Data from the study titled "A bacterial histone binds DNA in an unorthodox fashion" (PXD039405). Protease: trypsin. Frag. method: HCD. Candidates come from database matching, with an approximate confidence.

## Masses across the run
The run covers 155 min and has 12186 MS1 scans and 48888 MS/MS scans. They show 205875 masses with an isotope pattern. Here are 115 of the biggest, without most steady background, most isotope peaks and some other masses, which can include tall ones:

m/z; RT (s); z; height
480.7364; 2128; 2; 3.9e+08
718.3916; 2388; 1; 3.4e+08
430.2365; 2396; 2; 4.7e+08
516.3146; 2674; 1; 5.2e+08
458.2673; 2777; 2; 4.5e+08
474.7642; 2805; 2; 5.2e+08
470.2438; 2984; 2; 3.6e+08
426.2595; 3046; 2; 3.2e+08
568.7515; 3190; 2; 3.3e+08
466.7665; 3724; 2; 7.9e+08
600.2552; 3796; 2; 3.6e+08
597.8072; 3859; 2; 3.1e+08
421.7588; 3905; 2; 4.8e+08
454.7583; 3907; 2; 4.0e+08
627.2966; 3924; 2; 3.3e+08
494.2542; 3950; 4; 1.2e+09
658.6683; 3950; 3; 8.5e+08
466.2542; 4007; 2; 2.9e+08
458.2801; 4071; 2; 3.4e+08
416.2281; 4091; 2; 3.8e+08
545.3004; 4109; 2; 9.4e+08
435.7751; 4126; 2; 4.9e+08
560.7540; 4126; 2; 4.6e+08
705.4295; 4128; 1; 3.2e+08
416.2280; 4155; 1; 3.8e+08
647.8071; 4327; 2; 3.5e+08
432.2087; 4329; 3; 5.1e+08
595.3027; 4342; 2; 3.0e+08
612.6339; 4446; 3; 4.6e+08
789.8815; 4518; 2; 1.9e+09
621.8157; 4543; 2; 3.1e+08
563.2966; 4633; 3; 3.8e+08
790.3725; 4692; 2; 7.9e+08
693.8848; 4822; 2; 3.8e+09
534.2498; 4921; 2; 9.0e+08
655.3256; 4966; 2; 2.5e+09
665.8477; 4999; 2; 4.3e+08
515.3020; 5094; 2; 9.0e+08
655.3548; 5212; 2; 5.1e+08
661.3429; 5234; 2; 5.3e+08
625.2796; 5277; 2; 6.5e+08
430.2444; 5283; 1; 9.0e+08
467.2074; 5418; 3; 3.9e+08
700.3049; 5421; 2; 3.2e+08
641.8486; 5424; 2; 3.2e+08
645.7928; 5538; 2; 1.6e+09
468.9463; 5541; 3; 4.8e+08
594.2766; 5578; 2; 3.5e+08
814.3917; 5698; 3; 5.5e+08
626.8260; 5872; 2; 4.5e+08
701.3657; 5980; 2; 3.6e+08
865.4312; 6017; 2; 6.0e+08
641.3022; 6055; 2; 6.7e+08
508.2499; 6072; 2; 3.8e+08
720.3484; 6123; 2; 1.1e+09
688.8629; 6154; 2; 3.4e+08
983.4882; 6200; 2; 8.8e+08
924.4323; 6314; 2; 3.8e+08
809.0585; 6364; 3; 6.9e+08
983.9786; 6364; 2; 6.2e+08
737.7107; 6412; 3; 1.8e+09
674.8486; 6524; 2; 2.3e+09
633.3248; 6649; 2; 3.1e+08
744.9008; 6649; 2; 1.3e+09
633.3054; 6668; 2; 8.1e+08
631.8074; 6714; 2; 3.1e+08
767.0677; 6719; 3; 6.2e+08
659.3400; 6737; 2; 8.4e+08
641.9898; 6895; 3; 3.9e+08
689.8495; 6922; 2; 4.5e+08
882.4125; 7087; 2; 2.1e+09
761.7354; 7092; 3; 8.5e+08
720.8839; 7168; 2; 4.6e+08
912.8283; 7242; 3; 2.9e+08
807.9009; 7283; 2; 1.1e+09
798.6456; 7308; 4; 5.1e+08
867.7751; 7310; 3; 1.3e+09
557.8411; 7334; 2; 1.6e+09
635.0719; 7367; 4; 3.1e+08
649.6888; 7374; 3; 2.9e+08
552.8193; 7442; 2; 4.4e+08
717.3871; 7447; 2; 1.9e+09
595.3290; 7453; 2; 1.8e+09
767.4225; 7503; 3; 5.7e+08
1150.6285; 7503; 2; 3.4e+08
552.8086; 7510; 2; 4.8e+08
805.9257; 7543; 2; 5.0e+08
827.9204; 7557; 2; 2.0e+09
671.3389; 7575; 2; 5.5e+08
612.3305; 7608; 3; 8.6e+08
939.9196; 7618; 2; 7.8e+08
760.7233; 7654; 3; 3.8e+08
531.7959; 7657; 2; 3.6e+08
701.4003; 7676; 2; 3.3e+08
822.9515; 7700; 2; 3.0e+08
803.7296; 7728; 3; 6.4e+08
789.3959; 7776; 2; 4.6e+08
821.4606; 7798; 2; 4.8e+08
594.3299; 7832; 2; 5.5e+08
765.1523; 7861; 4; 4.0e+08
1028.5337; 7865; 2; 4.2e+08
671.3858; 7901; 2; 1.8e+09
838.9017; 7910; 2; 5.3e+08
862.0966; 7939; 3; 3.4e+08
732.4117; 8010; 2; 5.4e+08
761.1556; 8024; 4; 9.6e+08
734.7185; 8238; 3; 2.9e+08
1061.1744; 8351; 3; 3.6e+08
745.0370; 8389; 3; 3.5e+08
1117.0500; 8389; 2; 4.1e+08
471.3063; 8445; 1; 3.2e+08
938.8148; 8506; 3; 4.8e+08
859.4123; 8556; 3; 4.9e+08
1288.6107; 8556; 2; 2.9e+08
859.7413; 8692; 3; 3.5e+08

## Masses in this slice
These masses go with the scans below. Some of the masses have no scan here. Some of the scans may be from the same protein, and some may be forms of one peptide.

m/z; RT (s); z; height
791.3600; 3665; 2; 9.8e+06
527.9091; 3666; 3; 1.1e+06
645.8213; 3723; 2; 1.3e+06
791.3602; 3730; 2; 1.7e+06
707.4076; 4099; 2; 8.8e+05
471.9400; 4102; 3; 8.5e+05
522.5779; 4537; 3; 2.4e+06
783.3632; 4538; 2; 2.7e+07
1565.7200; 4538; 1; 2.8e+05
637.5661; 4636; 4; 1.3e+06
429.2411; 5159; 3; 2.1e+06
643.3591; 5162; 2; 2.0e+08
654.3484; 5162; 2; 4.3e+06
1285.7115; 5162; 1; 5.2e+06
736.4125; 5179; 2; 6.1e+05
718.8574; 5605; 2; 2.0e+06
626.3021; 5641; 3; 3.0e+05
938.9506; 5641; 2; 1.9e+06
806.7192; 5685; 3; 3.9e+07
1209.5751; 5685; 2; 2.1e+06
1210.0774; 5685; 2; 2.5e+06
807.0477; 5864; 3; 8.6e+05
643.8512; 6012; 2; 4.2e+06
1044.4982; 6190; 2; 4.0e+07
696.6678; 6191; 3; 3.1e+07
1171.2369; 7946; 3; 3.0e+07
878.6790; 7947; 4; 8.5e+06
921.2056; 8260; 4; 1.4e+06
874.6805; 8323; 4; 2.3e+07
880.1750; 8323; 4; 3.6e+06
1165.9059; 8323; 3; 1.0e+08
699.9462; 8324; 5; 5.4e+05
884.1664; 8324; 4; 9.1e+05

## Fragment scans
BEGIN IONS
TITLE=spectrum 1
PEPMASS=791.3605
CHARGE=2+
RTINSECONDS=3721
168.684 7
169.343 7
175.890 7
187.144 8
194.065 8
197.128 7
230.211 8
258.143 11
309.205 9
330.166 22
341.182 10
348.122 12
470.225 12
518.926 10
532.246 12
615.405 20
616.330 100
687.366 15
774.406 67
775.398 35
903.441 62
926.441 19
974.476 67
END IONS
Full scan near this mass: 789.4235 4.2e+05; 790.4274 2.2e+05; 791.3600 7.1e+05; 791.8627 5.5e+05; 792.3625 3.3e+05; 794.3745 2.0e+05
Interpreted peaks:
616.330  y6
687.366  y7 +A
774.406  y8 +S
903.441  y9 +E
974.476  y10 +A
330.166  b3 +ITD
258.143  y2-H2O
197.128  b2-H2O
187.144  a2
341.182  internal APTA
348.122  internal TDM
470.225  internal PTAAE
Potential peptides:
1. ITDMM[Oxidation]AESAPTAAEK	55%
2. ITDM[Oxidation]MAESAPTAAEK	35%
The fragments leave the site open.
Protein: FliG protein (fliG, Q6MPH8)

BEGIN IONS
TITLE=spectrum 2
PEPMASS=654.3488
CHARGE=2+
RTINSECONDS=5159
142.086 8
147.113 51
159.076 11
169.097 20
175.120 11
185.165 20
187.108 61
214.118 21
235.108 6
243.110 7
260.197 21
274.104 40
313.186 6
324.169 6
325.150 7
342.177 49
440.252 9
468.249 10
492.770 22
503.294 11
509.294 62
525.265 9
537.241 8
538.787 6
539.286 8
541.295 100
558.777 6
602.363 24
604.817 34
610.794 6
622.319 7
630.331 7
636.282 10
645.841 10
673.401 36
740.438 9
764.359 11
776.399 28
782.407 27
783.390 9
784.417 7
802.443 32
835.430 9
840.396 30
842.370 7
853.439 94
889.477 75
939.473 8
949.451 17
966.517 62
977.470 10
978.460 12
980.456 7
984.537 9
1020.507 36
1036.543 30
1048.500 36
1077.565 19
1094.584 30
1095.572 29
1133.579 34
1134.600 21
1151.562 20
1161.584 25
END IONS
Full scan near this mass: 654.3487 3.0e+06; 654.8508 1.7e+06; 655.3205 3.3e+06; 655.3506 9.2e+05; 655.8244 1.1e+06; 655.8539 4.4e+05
Interpreted peaks:
147.113  y1 +K
260.197  y2 +L
782.407  y7
853.439  y8 +A
966.517  y9 +L
1094.584  y10 +Q
604.817  y11(2+) +N
214.118  b2 +VN
342.177  b3 +Q
764.359  b7
977.470  b9 +VN
1048.500  b10 +A
1161.584  b11 +L
835.430  y8-H2O
1077.565  y10-NH3
538.787  y10-H2O(2+)
539.286  y10-NH3(2+)
324.169  b3-H2O
325.150  b3-NH3
1020.507  a10
645.841  parent-NH3(2+)
313.186  internal QLA
Potential peptides:
1. VNQLASEVNALK and a sodium ion in place of a proton (+21.982 Da), position not fixed by the fragments	90%
Protein: FliG protein (fliG, Q6MPH8)

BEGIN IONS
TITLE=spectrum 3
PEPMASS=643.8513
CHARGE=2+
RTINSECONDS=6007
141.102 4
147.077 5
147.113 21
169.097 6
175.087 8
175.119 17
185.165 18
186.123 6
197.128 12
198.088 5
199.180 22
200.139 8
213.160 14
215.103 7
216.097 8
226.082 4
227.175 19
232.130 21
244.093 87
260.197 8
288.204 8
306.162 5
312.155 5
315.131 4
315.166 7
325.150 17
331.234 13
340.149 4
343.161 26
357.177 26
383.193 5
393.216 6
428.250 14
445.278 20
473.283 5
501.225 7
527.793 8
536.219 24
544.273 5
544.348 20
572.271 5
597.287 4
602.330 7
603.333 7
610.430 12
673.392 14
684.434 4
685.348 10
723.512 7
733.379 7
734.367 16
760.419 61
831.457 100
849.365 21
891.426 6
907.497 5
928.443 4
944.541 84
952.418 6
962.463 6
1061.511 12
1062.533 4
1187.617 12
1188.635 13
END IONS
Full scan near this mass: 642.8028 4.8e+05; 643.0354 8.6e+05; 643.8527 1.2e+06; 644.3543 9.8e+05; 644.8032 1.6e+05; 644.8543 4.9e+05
Interpreted peaks:
147.113  y1 +K
260.197  y2 +L
331.234  y3 +A
445.278  y4 +N
544.348  y5 +V
673.392  y6 +E
760.419  y7 +S
831.457  y8 +A
944.541  y9 +L
1187.617  y11 +N[Deamidated]Q
215.103  b2 +VN[Deamidated]
343.161  b3 +Q
428.250  y4-NH3
527.793  y10-H2O(2+)
325.150  b3-H2O
597.287  b6-NH3
315.166  a3
216.097  internal N[Deamidated]Q-CO
244.093  internal N[Deamidated]Q
357.177  internal N[Deamidated]QL
Potential peptides:
1. VN[Deamidated]QLASEVNALK	99%
Protein: FliG protein (fliG, Q6MPH8)

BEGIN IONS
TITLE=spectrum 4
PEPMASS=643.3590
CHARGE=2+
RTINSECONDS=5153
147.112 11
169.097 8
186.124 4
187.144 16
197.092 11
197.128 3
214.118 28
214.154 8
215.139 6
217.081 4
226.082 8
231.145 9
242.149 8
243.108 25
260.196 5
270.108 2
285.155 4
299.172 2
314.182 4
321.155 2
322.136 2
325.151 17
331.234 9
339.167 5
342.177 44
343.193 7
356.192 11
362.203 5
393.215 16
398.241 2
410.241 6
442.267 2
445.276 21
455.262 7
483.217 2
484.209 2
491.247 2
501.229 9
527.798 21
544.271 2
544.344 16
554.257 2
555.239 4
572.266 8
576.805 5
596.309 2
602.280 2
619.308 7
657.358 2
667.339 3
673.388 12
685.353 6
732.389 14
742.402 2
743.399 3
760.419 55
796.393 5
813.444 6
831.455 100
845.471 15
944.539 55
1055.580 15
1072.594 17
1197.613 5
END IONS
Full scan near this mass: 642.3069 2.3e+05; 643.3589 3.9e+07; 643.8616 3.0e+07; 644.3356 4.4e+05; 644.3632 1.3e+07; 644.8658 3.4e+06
Against scan 3, this peptide measures about 0.98 Da lighter. The peaks in common include scan 3's y2, y3, y4, y5, y6, y7, y8 and y9. Moved by the same mass: scan 3's b2 to 214.118, b3 to 342.177.
Interpreted peaks:
147.112  y1 +K
260.196  y2 +L
331.234  y3 +A
445.276  y4 +N
544.344  y5 +V
673.388  y6 +E
760.419  y7 +S
831.455  y8 +A
944.539  y9 +L
1072.594  y10 +Q
214.118  b2 +VN
342.177  b3 +Q
455.262  b4 +L
742.402  y7-H2O
743.399  y7-NH3
813.444  y8-H2O
1055.580  y10-NH3
527.798  y10-H2O(2+)
197.092  b2-NH3
325.151  b3-NH3
596.309  b6-NH3
186.124  a2
314.182  a3
214.154  internal QL-CO
217.081  internal SE
242.149  internal QL
243.108  internal NQ
285.155  internal VNA
299.172  internal NAL
356.192  internal NQL
398.241  internal VNAL
Potential peptides:
1. VNQLASEVNALK	99%
Protein: FliG protein (fliG, Q6MPH8)
Apparently also in the isolation window: TLQVILQESQK/2 at m/z 643.87, with b2 215.139, y3 362.203, b4 442.267, y4 491.247, y5 619.308, y6 732.389, y7 845.471

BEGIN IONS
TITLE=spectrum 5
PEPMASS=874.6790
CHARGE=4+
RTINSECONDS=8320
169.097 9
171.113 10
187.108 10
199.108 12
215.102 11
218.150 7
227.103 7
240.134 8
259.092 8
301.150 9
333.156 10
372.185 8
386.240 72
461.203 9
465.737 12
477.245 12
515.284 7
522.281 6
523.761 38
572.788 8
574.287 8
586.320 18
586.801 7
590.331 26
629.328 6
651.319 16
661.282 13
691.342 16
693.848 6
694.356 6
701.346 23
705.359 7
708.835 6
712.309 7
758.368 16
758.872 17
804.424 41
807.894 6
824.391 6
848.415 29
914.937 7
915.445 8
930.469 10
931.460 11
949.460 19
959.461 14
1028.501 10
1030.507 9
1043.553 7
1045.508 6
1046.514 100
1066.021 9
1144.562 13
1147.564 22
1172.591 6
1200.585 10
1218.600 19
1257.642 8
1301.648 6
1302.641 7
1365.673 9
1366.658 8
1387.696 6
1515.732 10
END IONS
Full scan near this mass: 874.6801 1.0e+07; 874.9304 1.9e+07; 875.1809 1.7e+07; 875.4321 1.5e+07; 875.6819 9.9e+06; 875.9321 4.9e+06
Interpreted peaks:
218.150  y2 +AK
386.240  y4 +PA
515.284  y5 +E
586.320  y6 +A
701.346  y7 +D
848.415  y8 +F
949.460  y9 +T
1046.514  y10 +P
523.761  y10(2+)
1147.564  y11 +T
574.287  y11(2+)
1218.600  y12 +A
1365.673  y13 +F
215.102  b2 +VD
691.342  b6
804.424  b7 +I
1144.562  b10 +PEN
572.788  b10(2+)
1257.642  b11 +I
629.328  b11(2+)
693.848  b12(2+) +E
1515.732  b13 +E
758.368  b13(2+)
1066.021  b19(2+)
931.460  y9-H2O
1028.501  y10-H2O
1200.585  y12-H2O
914.937  b16-H2O(2+)
187.108  a2
169.097  internal PA
171.113  internal TP-CO
199.108  internal TP
227.103  internal PE
240.134  internal PAA
259.092  internal EE
301.150  internal SVN
333.156  internal NAF
372.185  internal SVNA
461.203  internal EMLS
477.245  internal PELH
590.331  internal PELHI
661.282  internal PTFDAE
712.309  internal PENIEE
758.872  b13(2+) isotope
915.445  b16-H2O(2+) isotope
Potential peptides:
1. VDPELHIPENIEEMLSVNAFATPTFDAEPAAK	99%
Protein: FliG protein (fliG, Q6MPH8)

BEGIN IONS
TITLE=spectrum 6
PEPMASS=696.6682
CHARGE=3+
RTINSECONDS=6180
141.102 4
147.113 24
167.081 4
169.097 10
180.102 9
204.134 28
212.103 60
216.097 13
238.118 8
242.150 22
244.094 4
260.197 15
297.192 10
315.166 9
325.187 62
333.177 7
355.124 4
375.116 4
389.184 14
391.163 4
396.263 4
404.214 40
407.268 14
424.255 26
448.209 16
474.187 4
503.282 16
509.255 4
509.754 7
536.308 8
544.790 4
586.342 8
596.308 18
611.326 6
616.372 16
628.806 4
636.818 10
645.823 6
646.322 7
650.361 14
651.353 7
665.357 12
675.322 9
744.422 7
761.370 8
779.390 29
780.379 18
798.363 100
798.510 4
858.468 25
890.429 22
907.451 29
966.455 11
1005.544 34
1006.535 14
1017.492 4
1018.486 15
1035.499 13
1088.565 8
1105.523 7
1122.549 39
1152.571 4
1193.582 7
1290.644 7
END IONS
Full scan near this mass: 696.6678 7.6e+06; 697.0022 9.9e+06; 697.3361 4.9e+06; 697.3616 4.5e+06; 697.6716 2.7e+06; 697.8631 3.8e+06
Interpreted peaks:
147.113  y1 +K
260.197  y2 +L
407.268  y3 +F
204.134  y3(2+)
536.308  y4 +E
650.361  y5 +N
779.390  y6 +E
907.451  y7 +Q
1035.499  y8 +Q
1122.549  y9 +S
1193.582  y10 +A
1290.644  y11 +P
645.823  y11(2+)
212.103  b2 +PN
325.187  b3 +I
424.255  b4 +V
596.308  b6 +GD
798.363  b8 +SD
966.455  b10 +PA
761.370  y6-H2O
890.429  y7-NH3
1017.492  y8-H2O
1018.486  y8-NH3
509.255  y8-H2O(2+)
509.754  y8-NH3(2+)
1105.523  y9-NH3
636.818  y11-H2O(2+)
297.192  a3
396.263  a4
141.102  internal PA-CO
169.097  internal PA
216.097  internal SQ
244.094  internal EN
375.116  internal GDSD
391.163  internal NEF
646.322  y11(2+) isotope
Potential peptides:
1. PNIVGDSDPASQQENEFLK	99%
Protein: FliG protein (fliG, Q6MPH8)

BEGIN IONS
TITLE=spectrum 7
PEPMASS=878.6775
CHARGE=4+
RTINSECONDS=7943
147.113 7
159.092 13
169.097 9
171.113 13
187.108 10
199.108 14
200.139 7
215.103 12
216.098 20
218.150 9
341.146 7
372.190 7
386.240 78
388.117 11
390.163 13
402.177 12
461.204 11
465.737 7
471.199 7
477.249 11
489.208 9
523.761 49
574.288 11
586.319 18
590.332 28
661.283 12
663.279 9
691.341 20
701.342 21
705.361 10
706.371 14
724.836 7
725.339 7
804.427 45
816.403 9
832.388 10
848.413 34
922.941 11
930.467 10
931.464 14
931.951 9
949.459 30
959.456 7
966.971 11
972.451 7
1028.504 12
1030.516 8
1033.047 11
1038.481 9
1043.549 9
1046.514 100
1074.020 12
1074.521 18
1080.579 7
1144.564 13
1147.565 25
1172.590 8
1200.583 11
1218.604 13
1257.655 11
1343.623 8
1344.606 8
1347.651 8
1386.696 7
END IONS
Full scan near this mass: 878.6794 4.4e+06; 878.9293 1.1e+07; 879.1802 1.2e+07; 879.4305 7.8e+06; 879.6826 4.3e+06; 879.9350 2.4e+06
Against scan 5, the neutral mass is about 15.99 Da heavier. The peaks in common include that scan's y7, y8, y9, y10, y10(2+), y11, y11(2+) and y12. Shifted by that mass, divided by the ion's charge: that scan's b19(2+) to 1074.020.
Interpreted peaks:
147.113  y1 +K
218.150  y2 +A
386.240  y4 +PA
586.319  y6 +AE
701.342  y7 +D
848.413  y8 +F
949.459  y9 +T
1046.514  y10 +P
523.761  y10(2+)
1147.565  y11 +T
574.288  y11(2+)
1218.604  y12 +A
215.103  b2 +VD
691.341  b6
804.427  b7 +I
1030.516  b9 +PE
1144.564  b10 +N
1257.655  b11 +I
1386.696  b12 +E
931.951  b16(2+)
1074.020  b19(2+) +VNA
200.139  y2-H2O
1028.504  y10-H2O
1200.583  y12-H2O
1347.651  y13-H2O
816.403  y16-H2O(2+)
922.941  b16-H2O(2+)
187.108  a2
169.097  internal PA
171.113  internal TP-CO
199.108  internal TP
341.146  internal PEN
372.190  internal SVNA
461.204  internal PTFD
477.249  internal PELH
590.332  internal PELHI
661.283  internal PTFDAE
1074.521  b19(2+) isotope
Potential peptides:
1. VDPELHIPENIEEM[Oxidation]LSVNAFATPTFDAEPAAK	99%
Protein: FliG protein (fliG, Q6MPH8)

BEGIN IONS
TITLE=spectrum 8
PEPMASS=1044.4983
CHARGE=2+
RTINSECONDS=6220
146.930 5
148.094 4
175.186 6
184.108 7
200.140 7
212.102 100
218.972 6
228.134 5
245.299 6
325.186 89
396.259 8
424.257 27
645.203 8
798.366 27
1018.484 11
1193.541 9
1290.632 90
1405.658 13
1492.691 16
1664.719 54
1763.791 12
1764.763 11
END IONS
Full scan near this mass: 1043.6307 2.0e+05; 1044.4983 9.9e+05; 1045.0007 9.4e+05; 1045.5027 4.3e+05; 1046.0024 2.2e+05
The same neutral mass as scan 6, in a different charge state. Shared peaks include that scan's b2, b3, b4, b8 and y11.
Interpreted peaks:
1290.632  y11
1405.658  y12 +D
1492.691  y13 +S
1664.719  y15 +GD
1763.791  y16 +V
212.102  b2 +PN
325.186  b3 +I
424.257  b4 +V
798.366  b8
1018.484  y8-NH3
184.108  a2
396.259  a4
200.140  internal NI-CO
228.134  internal NI
Potential peptides:
1. PNIVGDSDPASQQENEFLK	90%
Protein: FliG protein (fliG, Q6MPH8)

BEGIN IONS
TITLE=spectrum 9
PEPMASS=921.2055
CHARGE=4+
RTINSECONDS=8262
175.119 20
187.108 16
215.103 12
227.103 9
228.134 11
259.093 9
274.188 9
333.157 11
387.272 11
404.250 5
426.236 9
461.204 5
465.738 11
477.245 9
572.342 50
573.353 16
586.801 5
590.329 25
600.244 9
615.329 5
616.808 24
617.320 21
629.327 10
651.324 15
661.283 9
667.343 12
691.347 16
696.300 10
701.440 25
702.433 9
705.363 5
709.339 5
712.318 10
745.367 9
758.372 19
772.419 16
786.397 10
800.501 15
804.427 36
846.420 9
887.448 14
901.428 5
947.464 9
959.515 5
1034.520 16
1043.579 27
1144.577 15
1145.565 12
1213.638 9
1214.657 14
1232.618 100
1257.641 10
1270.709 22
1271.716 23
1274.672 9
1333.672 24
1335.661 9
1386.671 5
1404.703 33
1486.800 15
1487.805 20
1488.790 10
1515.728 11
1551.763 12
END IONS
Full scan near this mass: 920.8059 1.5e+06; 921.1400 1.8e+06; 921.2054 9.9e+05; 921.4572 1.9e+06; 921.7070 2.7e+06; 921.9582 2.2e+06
Relative to scan 5, the neutral mass is about 186.11 Da heavier. Recurring here: scan 5's b2, b6, b7, b10, b11, b11(2+), b13 and b13(2+). Moved by the same mass: that scan's y2 to 404.250 (y3 here), y4 to 572.342 (y5 here), y6 to 772.419 (y7 here), y7 to 887.448 (y8 here), y8 to 1034.520 (y9 here).
Interpreted peaks:
404.250  y3 +AK[Carboxymethyl]K
572.342  y5 +PA
772.419  y7 +AE
887.448  y8 +D
1034.520  y9 +F
1232.618  y11 +PT
616.808  y11(2+)
1333.672  y12 +T
667.343  y12(2+)
1404.703  y13 +A
1551.763  y14 +F
215.103  b2 +VD
691.347  b6
804.427  b7 +I
1144.577  b10 +PEN
1257.641  b11 +I
629.327  b11(2+)
1386.671  b12 +E
1515.728  b13 +E
758.372  b13(2+)
187.108  a2
227.103  internal PE
228.134  internal NI
259.093  internal EE
333.157  internal NAF
426.236  internal PAAK[Carboxymethyl]
461.204  internal EMLS
477.245  internal PELH
590.329  internal PELHI
661.283  internal PTFDAE
712.318  internal PENIEE
Potential peptides:
1. VDPELHIPENIEEMLSVNAFATPTFDAEPAAK[Carboxymethyl]K	55%
2. VDPELHIPENIEEMLSVNAFATPTFDAEPAAKK[Carboxymethyl]	20%
The fragments leave the site open.
Protein: FliG protein (fliG, Q6MPH8), if the peptide is right

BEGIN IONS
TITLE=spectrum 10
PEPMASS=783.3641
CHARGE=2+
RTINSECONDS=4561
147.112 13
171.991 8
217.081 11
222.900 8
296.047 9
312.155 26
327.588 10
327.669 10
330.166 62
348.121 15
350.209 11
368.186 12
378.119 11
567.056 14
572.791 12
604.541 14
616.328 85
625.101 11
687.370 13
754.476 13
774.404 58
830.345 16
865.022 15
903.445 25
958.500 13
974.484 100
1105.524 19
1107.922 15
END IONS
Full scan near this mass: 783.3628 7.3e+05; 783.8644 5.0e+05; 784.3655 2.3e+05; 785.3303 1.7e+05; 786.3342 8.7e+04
Interpreted peaks:
147.112  y1 +K
616.328  y6
687.370  y7 +A
774.404  y8 +S
903.445  y9 +E
974.484  y10 +A
1105.524  y11 +M
330.166  b3 +ITD
312.155  b3-H2O
217.081  internal TD
348.121  internal TDM
378.119  internal DMM
Potential peptides:
1. ITDMMAESAPTAAEK	99%
Protein: FliG protein (fliG, Q6MPH8)

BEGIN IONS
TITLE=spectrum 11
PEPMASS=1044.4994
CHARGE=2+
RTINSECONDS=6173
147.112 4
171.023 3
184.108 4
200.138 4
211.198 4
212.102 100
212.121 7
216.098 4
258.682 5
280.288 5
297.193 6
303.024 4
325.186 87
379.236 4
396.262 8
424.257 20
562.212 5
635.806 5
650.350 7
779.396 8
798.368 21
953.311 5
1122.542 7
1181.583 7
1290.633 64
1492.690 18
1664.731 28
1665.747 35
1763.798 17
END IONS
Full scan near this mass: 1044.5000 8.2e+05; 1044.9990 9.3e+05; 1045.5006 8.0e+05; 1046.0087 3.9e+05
Same neutral mass as scan 6, in a different charge state and at about the same time. The peaks in common include that scan's b3, b4, b8, y1, y5, y6, y9 and y11.
Interpreted peaks:
147.112  y1 +K
650.350  y5
779.396  y6 +E
1122.542  y9 +SQQ
1290.633  y11 +PA
1492.690  y13 +SD
1664.731  y15 +GD
1763.798  y16 +V
212.102  b2 +PN
325.186  b3 +I
424.257  b4 +V
798.368  b8
184.108  a2
297.193  a3
396.262  a4
216.098  internal SQ
1665.747  y15 isotope
Potential peptides:
1. PNIVGDSDPASQQENEFLK	99%
Protein: FliG protein (fliG, Q6MPH8)

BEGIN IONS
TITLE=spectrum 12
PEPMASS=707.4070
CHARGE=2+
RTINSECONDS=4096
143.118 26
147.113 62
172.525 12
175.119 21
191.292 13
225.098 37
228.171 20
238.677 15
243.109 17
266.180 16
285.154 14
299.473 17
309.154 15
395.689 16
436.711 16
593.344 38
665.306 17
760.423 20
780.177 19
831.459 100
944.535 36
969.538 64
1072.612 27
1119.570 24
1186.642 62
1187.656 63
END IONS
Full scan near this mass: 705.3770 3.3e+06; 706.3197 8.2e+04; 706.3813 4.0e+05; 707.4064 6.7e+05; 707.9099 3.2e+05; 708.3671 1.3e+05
Relative to scan 4, this peptide measures about 128.10 Da heavier. Recurring here: scan 4's y1, y7, y8, y9 and y10.
Interpreted peaks:
147.113  y1 +K
760.423  y7
831.459  y8 +A
944.535  y9 +L
1072.612  y10 +Q
1186.642  y11 +N
228.171  b2 +KV
969.538  b9
243.109  internal NQ
285.154  internal VNA
Potential peptides:
1. KVNQLASEVNALK	99%
Protein: FliG protein (fliG, Q6MPH8)

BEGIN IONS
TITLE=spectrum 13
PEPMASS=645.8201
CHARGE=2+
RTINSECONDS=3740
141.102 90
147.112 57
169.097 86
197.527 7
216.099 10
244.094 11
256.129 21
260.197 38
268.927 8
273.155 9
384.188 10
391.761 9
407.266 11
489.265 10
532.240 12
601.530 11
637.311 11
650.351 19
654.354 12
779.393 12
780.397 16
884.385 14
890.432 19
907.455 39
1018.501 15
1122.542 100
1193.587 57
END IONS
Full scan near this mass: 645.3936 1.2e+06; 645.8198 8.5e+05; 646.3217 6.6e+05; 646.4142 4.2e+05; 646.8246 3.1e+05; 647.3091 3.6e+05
Relative to scan 6, the neutral mass is about 797.36 Da lighter. Shared peaks include scan 6's y1, y2, y3, y5, y6, y7, y9 and y10. Moved by the same mass: that scan's b10 to 169.097 (b2 here).
Interpreted peaks:
147.112  y1 +K
260.197  y2 +L
407.266  y3 +F
650.351  y5 +NE
779.393  y6 +E
907.455  y7 +Q
1122.542  y9 +SQ
1193.587  y10 +A
169.097  b2 +PA
256.129  b3 +S
384.188  b4 +Q
884.385  b8
890.432  y7-NH3
141.102  a2
637.311  parent-NH3(2+)
216.099  internal SQ
244.094  internal EN
Potential peptides:
1. PASQQENEFLK	99%
Protein: FliG protein (fliG, Q6MPH8)

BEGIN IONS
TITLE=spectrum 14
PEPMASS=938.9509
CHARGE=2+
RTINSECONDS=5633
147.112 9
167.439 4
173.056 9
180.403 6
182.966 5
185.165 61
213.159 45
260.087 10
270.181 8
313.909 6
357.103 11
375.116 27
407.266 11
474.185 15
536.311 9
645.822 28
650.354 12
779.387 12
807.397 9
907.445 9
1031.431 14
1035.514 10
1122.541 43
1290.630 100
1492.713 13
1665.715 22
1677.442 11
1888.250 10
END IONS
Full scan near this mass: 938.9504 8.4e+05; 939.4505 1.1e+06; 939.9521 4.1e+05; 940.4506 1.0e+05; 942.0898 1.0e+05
Compared with scan 8, the neutral mass is about 211.09 Da lighter. Recurring here: that scan's y11 and y13. Shifted by that mass: scan 8's b4 to 213.159 (b2 here).
Interpreted peaks:
147.112  y1 +K
407.266  y3 +FL
536.311  y4 +E
650.354  y5 +N
779.387  y6 +E
907.445  y7 +Q
1035.514  y8 +Q
1122.541  y9 +S
1290.630  y11 +PA
645.822  y11(2+)
1492.713  y13 +SD
213.159  b2 +IV
270.181  b3 +G
185.165  a2
173.056  internal GD
260.087  internal GDS
375.116  internal GDSD
Potential peptides:
1. IVGDSDPASQQENEFLK	99%
Protein: FliG protein (fliG, Q6MPH8)

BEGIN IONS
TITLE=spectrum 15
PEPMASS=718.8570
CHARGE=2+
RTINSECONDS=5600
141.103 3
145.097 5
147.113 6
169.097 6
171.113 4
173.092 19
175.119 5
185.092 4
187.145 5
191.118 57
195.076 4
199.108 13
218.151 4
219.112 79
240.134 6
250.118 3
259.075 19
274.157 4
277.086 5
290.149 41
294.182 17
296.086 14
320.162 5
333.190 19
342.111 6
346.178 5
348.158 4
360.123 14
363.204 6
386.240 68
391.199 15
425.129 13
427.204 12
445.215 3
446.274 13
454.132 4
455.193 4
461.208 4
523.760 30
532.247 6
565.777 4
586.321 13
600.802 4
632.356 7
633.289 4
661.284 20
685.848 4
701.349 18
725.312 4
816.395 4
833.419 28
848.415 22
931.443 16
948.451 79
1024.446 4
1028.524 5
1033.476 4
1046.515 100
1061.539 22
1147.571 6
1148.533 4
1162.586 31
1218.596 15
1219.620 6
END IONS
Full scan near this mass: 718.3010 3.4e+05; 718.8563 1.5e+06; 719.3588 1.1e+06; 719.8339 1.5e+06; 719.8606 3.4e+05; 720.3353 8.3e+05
Relative to scan 5, this peptide measures about 2058.99 Da lighter. Shared peaks include that scan's y4, y6, y7, y8, y10, y10(2+), y11 and y12.
Interpreted peaks:
147.113  y1 +K
218.151  y2 +A
386.240  y4 +PA
586.321  y6 +AE
701.349  y7 +D
848.415  y8 +F
1046.515  y10 +PT
523.760  y10(2+)
1147.571  y11 +T
1218.596  y12 +A
219.112  b2 +AF
290.149  b3 +A
391.199  b4 +T
1148.533  b11
931.443  y9-H2O
1028.524  y10-H2O
565.777  y11-NH3(2+)
600.802  y12-H2O(2+)
1033.476  b10-H2O
191.118  a2
363.204  a4
141.103  internal PA-CO
145.097  internal AT-CO
169.097  internal PA
171.113  internal TP-CO
173.092  internal AT
199.108  internal TP
240.134  internal PAA
320.162  internal FAT
346.178  internal PTF
661.284  internal PTFDAE
Potential peptides:
1. AFATPTFDAEPAAK	99%
Protein: FliG protein (fliG, Q6MPH8)

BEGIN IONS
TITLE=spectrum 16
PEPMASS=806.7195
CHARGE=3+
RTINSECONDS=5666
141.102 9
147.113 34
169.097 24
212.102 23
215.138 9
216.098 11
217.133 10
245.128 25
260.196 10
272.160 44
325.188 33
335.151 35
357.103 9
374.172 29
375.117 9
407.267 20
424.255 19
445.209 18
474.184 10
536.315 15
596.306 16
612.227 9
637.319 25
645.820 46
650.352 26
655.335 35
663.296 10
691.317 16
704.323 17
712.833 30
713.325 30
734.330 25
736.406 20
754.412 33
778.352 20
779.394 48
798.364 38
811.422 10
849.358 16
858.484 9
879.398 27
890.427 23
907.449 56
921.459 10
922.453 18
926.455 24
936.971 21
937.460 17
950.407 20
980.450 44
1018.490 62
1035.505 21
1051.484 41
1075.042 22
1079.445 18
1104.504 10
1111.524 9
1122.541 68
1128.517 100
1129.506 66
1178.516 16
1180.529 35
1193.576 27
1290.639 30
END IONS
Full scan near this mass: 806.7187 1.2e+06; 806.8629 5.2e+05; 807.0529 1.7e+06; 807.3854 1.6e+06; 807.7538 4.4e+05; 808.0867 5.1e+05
Relative to scan 11, this peptide measures about 330.15 Da heavier. Recurring here: scan 11's y1, y5, y6, y9 and y11. Moved by the same mass: that scan's b3 to 655.335 (b6 here), b4 to 754.412 (b7 here), b8 to 1128.517 (b11 here).
Interpreted peaks:
147.113  y1 +K
260.196  y2 +L
407.267  y3 +F
536.315  y4 +E
650.352  y5 +N
779.394  y6 +E
907.449  y7 +Q
1035.505  y8 +Q
1122.541  y9 +S
1193.576  y10 +A
1290.639  y11 +P
645.820  y11(2+)
655.335  b6
754.412  b7 +V
811.422  b8 +G
926.455  b9 +D
1128.517  b11 +SD
890.427  y7-NH3
1018.490  y8-NH3
637.319  b6-H2O
736.406  b7-H2O
141.102  internal PA-CO
169.097  internal PA
212.102  internal PN
216.098  internal SQ
325.188  internal PNI
375.117  internal GDSD
424.255  internal PNIV
596.306  internal PNIVGD
Potential peptides:
1. DSKPNIVGDSDPASQQENEFLK	99%
Protein: FliG protein (fliG, Q6MPH8)

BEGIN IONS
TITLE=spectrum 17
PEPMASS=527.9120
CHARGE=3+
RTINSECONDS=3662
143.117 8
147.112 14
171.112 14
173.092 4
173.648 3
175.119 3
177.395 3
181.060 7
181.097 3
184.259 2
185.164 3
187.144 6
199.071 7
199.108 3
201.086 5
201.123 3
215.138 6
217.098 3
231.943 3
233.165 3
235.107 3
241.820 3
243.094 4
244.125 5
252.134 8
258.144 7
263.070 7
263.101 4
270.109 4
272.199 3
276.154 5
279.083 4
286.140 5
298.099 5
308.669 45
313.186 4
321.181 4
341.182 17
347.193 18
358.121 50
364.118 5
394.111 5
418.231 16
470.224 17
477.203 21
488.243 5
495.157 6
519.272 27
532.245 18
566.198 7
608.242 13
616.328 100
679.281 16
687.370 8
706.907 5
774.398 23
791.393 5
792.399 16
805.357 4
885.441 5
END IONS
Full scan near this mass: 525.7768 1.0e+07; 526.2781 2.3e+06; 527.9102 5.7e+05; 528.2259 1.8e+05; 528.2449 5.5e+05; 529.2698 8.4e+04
Relative to scan 10, the neutral mass is about 16.00 Da heavier. The peaks in common include scan 10's y1, y6, y7 and y8.
Interpreted peaks:
147.112  y1 +K
276.154  y2 +E
347.193  y3 +A
418.231  y4 +A
519.272  y5 +T
616.328  y6 +P
308.669  y6(2+)
687.370  y7 +A
774.398  y8 +S
215.138  b2 +IT
477.203  b4 +DM[Oxidation]
608.242  b5 +M
679.281  b6 +A
258.144  y2-H2O
885.441  y9-H2O
187.144  a2
171.112  internal PT-CO
173.092  internal TA
181.097  internal PT-H2O
199.108  internal PT
201.086  internal AE
263.070  internal DM[Oxidation]
279.083  internal M[Oxidation]M
341.182  internal APTA
364.118  internal TDM[Oxidation]
394.111  internal DM[Oxidation]M
470.224  internal PTAAE
495.157  internal TDM[Oxidation]M
Potential peptides:
1. ITDM[Oxidation]MAESAPTAAEK	90%
2. ITDMM[Oxidation]AESAPTAAEK	5%
The fragments leave the site open.
Protein: FliG protein (fliG, Q6MPH8)

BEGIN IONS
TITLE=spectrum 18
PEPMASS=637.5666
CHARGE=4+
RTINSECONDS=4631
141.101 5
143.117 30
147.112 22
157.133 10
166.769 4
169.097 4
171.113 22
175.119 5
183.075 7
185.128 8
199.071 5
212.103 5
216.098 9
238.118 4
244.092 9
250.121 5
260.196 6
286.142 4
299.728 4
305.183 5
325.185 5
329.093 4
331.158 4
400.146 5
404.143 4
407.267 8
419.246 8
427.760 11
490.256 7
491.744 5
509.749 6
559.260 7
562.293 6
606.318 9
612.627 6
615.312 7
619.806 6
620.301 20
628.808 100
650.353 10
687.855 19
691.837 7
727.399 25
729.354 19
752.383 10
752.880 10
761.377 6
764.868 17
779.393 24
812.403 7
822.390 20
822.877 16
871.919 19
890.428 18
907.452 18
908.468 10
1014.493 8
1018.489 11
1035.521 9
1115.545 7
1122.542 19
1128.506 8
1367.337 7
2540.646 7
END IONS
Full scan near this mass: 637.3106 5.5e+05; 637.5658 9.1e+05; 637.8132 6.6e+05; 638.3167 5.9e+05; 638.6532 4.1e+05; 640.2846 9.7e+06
Interpreted peaks:
147.112  y1 +K
260.196  y2 +L
407.267  y3 +F
650.353  y5 +NE
779.393  y6 +E
907.452  y7 +Q
1035.521  y8 +Q
1122.542  y9 +S
331.158  b3 +KDS
628.808  b12(2+)
761.377  y6-H2O
890.428  y7-NH3
1018.489  y8-NH3
509.749  y8-NH3(2+)
562.293  b11-H2O(2+)
619.806  b12-H2O(2+)
620.301  b12-NH3(2+)
325.185  internal PNI
Potential peptides:
1. KDSKPNIVGDSDPASQQENEFLK isolated at M+1	90%
Protein: FliG protein (fliG, Q6MPH8)

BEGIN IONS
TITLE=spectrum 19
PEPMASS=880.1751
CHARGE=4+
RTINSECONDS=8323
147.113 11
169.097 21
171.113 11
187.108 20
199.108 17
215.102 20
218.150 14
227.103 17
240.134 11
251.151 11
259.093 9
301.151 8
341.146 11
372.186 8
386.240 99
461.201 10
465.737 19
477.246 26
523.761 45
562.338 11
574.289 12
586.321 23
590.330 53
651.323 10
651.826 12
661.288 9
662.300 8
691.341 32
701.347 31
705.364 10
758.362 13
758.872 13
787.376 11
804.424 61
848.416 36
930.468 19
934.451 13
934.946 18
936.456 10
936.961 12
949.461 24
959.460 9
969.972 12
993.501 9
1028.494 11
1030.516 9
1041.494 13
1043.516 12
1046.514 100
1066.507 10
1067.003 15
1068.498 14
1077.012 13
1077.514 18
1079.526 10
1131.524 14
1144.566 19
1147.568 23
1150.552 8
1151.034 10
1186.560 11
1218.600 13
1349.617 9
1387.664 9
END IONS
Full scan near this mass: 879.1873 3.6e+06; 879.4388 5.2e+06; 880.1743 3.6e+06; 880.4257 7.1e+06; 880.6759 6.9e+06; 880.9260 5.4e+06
Interpreted peaks: none made
Potential peptides: unknown

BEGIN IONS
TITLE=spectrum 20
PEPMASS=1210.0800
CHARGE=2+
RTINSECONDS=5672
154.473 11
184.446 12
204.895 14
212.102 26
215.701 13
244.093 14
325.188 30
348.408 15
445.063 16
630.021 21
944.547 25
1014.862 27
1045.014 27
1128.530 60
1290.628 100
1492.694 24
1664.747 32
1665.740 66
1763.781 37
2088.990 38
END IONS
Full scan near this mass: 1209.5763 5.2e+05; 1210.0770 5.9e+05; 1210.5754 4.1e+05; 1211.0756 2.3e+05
Interpreted peaks:
1290.628  y11
1492.694  y13 +SD
1664.747  y15 +GD
1763.781  y16 +V
1128.530  b11
212.102  internal PN
244.093  internal EN
325.188  internal PNI
1665.740  y15 isotope
Potential peptides:
1. DSKPNIVGDSDPASQQENEFLK isolated at M+1	60%
Protein: FliG protein (fliG, Q6MPH8), if the peptide is right

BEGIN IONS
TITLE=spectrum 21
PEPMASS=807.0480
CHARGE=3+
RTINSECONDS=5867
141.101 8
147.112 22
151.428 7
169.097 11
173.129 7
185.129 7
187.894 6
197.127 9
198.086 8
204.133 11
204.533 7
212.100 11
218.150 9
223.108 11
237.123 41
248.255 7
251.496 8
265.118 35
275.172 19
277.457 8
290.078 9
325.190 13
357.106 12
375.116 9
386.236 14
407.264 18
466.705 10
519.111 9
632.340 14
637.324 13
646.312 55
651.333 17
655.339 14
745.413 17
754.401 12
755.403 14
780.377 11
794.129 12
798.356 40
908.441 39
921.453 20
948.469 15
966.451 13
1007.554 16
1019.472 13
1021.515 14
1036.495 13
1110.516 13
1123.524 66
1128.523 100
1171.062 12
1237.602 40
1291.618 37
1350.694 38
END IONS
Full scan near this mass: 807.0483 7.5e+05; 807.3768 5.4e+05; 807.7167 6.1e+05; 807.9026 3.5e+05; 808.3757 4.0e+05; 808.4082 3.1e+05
Compared with scan 16, the neutral mass is about 0.99 Da heavier. The peaks in common include that scan's b6, b7, b11, y1 and y3. Moved by the same mass: scan 16's y5 to 651.333, y6 to 780.377, y7 to 908.441, y8 to 1036.495, y9 to 1123.524.
Interpreted peaks:
147.112  y1 +K
407.264  y3 +FL
204.133  y3(2+)
651.333  y5 +N[Deamidated]E
780.377  y6 +E
908.441  y7 +Q
1036.495  y8 +Q
1123.524  y9 +S
1291.618  y11 +PA
646.312  y11(2+)
655.339  b6
754.401  b7 +V
1128.523  b11
1019.472  y8-NH3
637.324  b6-H2O
1110.516  b11-H2O
141.101  internal PA-CO
169.097  internal PA
375.116  internal GDSD
Potential peptides:
1. DSKPNIVGDSDPASQQEN[Deamidated]EFLK	85%
Protein: FliG protein (fliG, Q6MPH8)

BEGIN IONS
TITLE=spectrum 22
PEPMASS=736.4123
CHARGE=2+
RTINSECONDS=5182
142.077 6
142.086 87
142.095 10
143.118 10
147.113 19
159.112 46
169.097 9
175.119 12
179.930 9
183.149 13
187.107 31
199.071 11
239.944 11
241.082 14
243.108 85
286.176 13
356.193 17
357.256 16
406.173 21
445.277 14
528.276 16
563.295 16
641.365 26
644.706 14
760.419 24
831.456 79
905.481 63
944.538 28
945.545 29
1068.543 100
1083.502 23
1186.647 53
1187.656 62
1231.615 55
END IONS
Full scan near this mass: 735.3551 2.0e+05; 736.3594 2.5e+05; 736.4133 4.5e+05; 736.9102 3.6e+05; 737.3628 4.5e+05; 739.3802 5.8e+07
Relative to scan 12, the neutral mass is about 58.01 Da heavier. Shared peaks include that scan's y1, y7, y8, y9 and y11. Moved by the same mass: that scan's b2 to 286.176.
Interpreted peaks:
147.113  y1 +K
445.277  y4 +NAL
760.419  y7 +SEV
831.456  y8 +A
944.538  y9 +L
1186.647  y11 +NQ
286.176  b2 +K[Carboxymethyl]V
528.276  b4 +NQ
641.365  b5 +L
159.112  a1
356.193  internal NQL
945.545  y9 isotope
1187.656  y11 isotope
Potential peptides:
1. K[Carboxymethyl]VNQLASEVNALK	75%
Protein: FliG protein (fliG, Q6MPH8), if the peptide is right

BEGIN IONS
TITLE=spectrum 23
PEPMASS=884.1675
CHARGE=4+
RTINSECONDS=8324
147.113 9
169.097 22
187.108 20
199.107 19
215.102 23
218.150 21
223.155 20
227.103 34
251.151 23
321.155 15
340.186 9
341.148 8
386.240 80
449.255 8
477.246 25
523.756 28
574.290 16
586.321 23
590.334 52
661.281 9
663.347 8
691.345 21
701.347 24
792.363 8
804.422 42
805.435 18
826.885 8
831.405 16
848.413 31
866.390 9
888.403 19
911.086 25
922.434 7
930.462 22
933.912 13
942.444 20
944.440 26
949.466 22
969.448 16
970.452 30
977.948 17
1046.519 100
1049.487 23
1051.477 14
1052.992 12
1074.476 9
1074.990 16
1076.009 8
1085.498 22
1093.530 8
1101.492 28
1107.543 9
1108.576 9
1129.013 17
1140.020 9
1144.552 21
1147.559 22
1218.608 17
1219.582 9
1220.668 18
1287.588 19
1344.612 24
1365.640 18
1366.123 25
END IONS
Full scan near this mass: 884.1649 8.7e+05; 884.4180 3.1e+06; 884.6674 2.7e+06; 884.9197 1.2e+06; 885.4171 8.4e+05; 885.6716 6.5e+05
Compared with scan 5, this peptide measures about 37.95 Da heavier. The peaks in common include scan 5's y7, y8, y9, y10, y10(2+), y11, y11(2+) and y12.
Interpreted peaks:
147.113  y1 +K
218.150  y2 +A
386.240  y4 +PA
586.321  y6 +AE
701.347  y7 +D
848.413  y8 +F
949.466  y9 +T
1046.519  y10 +P
523.756  y10(2+)
1147.559  y11 +T
574.290  y11(2+)
1218.608  y12 +A
1074.476  y20(2+)
1365.640  y25(2+)
215.102  b2 +VD
691.345  b6
804.422  b7 +I
1144.552  b10 +PEN
1049.487  b18(2+)
933.912  b16-H2O(2+)
1076.009  b19-H2O(2+)
187.108  a2
663.347  a6
169.097  internal PA
199.107  internal TP
223.155  internal LH-CO
227.103  internal PE
251.151  internal LH
340.186  internal PEL
341.148  internal PEN
477.246  internal PELH
590.334  internal PELHI
661.281  internal PTFDAE
Potential peptides:
1. VDPELHIPENIEEMLSVNAFATPTFDAEPAAK with a calcium ion in place of two protons (+37.947 Da) (unlocalised)	90%
Protein: FliG protein (fliG, Q6MPH8)

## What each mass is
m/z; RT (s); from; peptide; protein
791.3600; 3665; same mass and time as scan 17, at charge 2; ITDM[Oxidation]MAESAPTAAEK (site uncertain); fliG
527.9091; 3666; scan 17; ITDM[Oxidation]MAESAPTAAEK (site uncertain); fliG
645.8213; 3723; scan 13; PASQQENEFLK; fliG
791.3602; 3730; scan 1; ITDMM[Oxidation]AESAPTAAEK (site uncertain); fliG
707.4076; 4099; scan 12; KVNQLASEVNALK; fliG
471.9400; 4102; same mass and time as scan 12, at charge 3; KVNQLASEVNALK; fliG
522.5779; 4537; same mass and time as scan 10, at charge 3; ITDMMAESAPTAAEK; fliG
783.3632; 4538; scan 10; ITDMMAESAPTAAEK; fliG
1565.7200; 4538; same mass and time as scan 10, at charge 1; ITDMMAESAPTAAEK; fliG
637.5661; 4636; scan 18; KDSKPNIVGDSDPASQQENEFLK isolated at M+1; fliG
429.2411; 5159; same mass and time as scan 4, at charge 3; VNQLASEVNALK; fliG
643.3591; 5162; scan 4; VNQLASEVNALK; fliG
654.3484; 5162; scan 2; VNQLASEVNALK with a sodium ion in place of a proton (+21.982 Da); the site is not settled; fliG
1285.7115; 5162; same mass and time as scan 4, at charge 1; VNQLASEVNALK; fliG
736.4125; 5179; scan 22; K[Carboxymethyl]VNQLASEVNALK (uncertain); fliG, if the peptide is right
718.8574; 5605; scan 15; AFATPTFDAEPAAK; fliG
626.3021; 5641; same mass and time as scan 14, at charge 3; IVGDSDPASQQENEFLK; fliG
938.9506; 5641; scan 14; IVGDSDPASQQENEFLK; fliG
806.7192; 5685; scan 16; DSKPNIVGDSDPASQQENEFLK; fliG
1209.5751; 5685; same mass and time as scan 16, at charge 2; DSKPNIVGDSDPASQQENEFLK; fliG
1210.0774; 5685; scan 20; DSKPNIVGDSDPASQQENEFLK isolated at M+1 (uncertain); fliG, if the peptide is right
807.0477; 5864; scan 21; DSKPNIVGDSDPASQQEN[Deamidated]EFLK; fliG
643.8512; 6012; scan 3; VN[Deamidated]QLASEVNALK; fliG
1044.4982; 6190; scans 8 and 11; PNIVGDSDPASQQENEFLK; fliG
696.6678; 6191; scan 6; PNIVGDSDPASQQENEFLK; fliG
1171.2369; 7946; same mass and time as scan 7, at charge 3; VDPELHIPENIEEM[Oxidation]LSVNAFATPTFDAEPAAK; fliG
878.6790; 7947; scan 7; VDPELHIPENIEEM[Oxidation]LSVNAFATPTFDAEPAAK; fliG
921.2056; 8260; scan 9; VDPELHIPENIEEMLSVNAFATPTFDAEPAAK[Carboxymethyl]K (uncertain); fliG, if the peptide is right
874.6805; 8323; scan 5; VDPELHIPENIEEMLSVNAFATPTFDAEPAAK; fliG
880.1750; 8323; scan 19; not assigned; -
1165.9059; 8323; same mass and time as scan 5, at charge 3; VDPELHIPENIEEMLSVNAFATPTFDAEPAAK; fliG
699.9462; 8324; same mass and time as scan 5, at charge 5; VDPELHIPENIEEMLSVNAFATPTFDAEPAAK; fliG
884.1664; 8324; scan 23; VDPELHIPENIEEMLSVNAFATPTFDAEPAAK with a calcium ion in place of two protons (+37.947 Da); the site is not settled; fliG

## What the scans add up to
- Scans 1, 2, 3, 4, 5, 6, 7, 8, 10, 11, 12, 13, 14, 15, 16, 17, 18, 21 and 23: 10 peptides of FliG protein (fliG, Q6MPH8). These scans cover residues 168-182, 207-261 and 263-275 of its 292 residues. Scans 9, 20 and 22 may belong here too.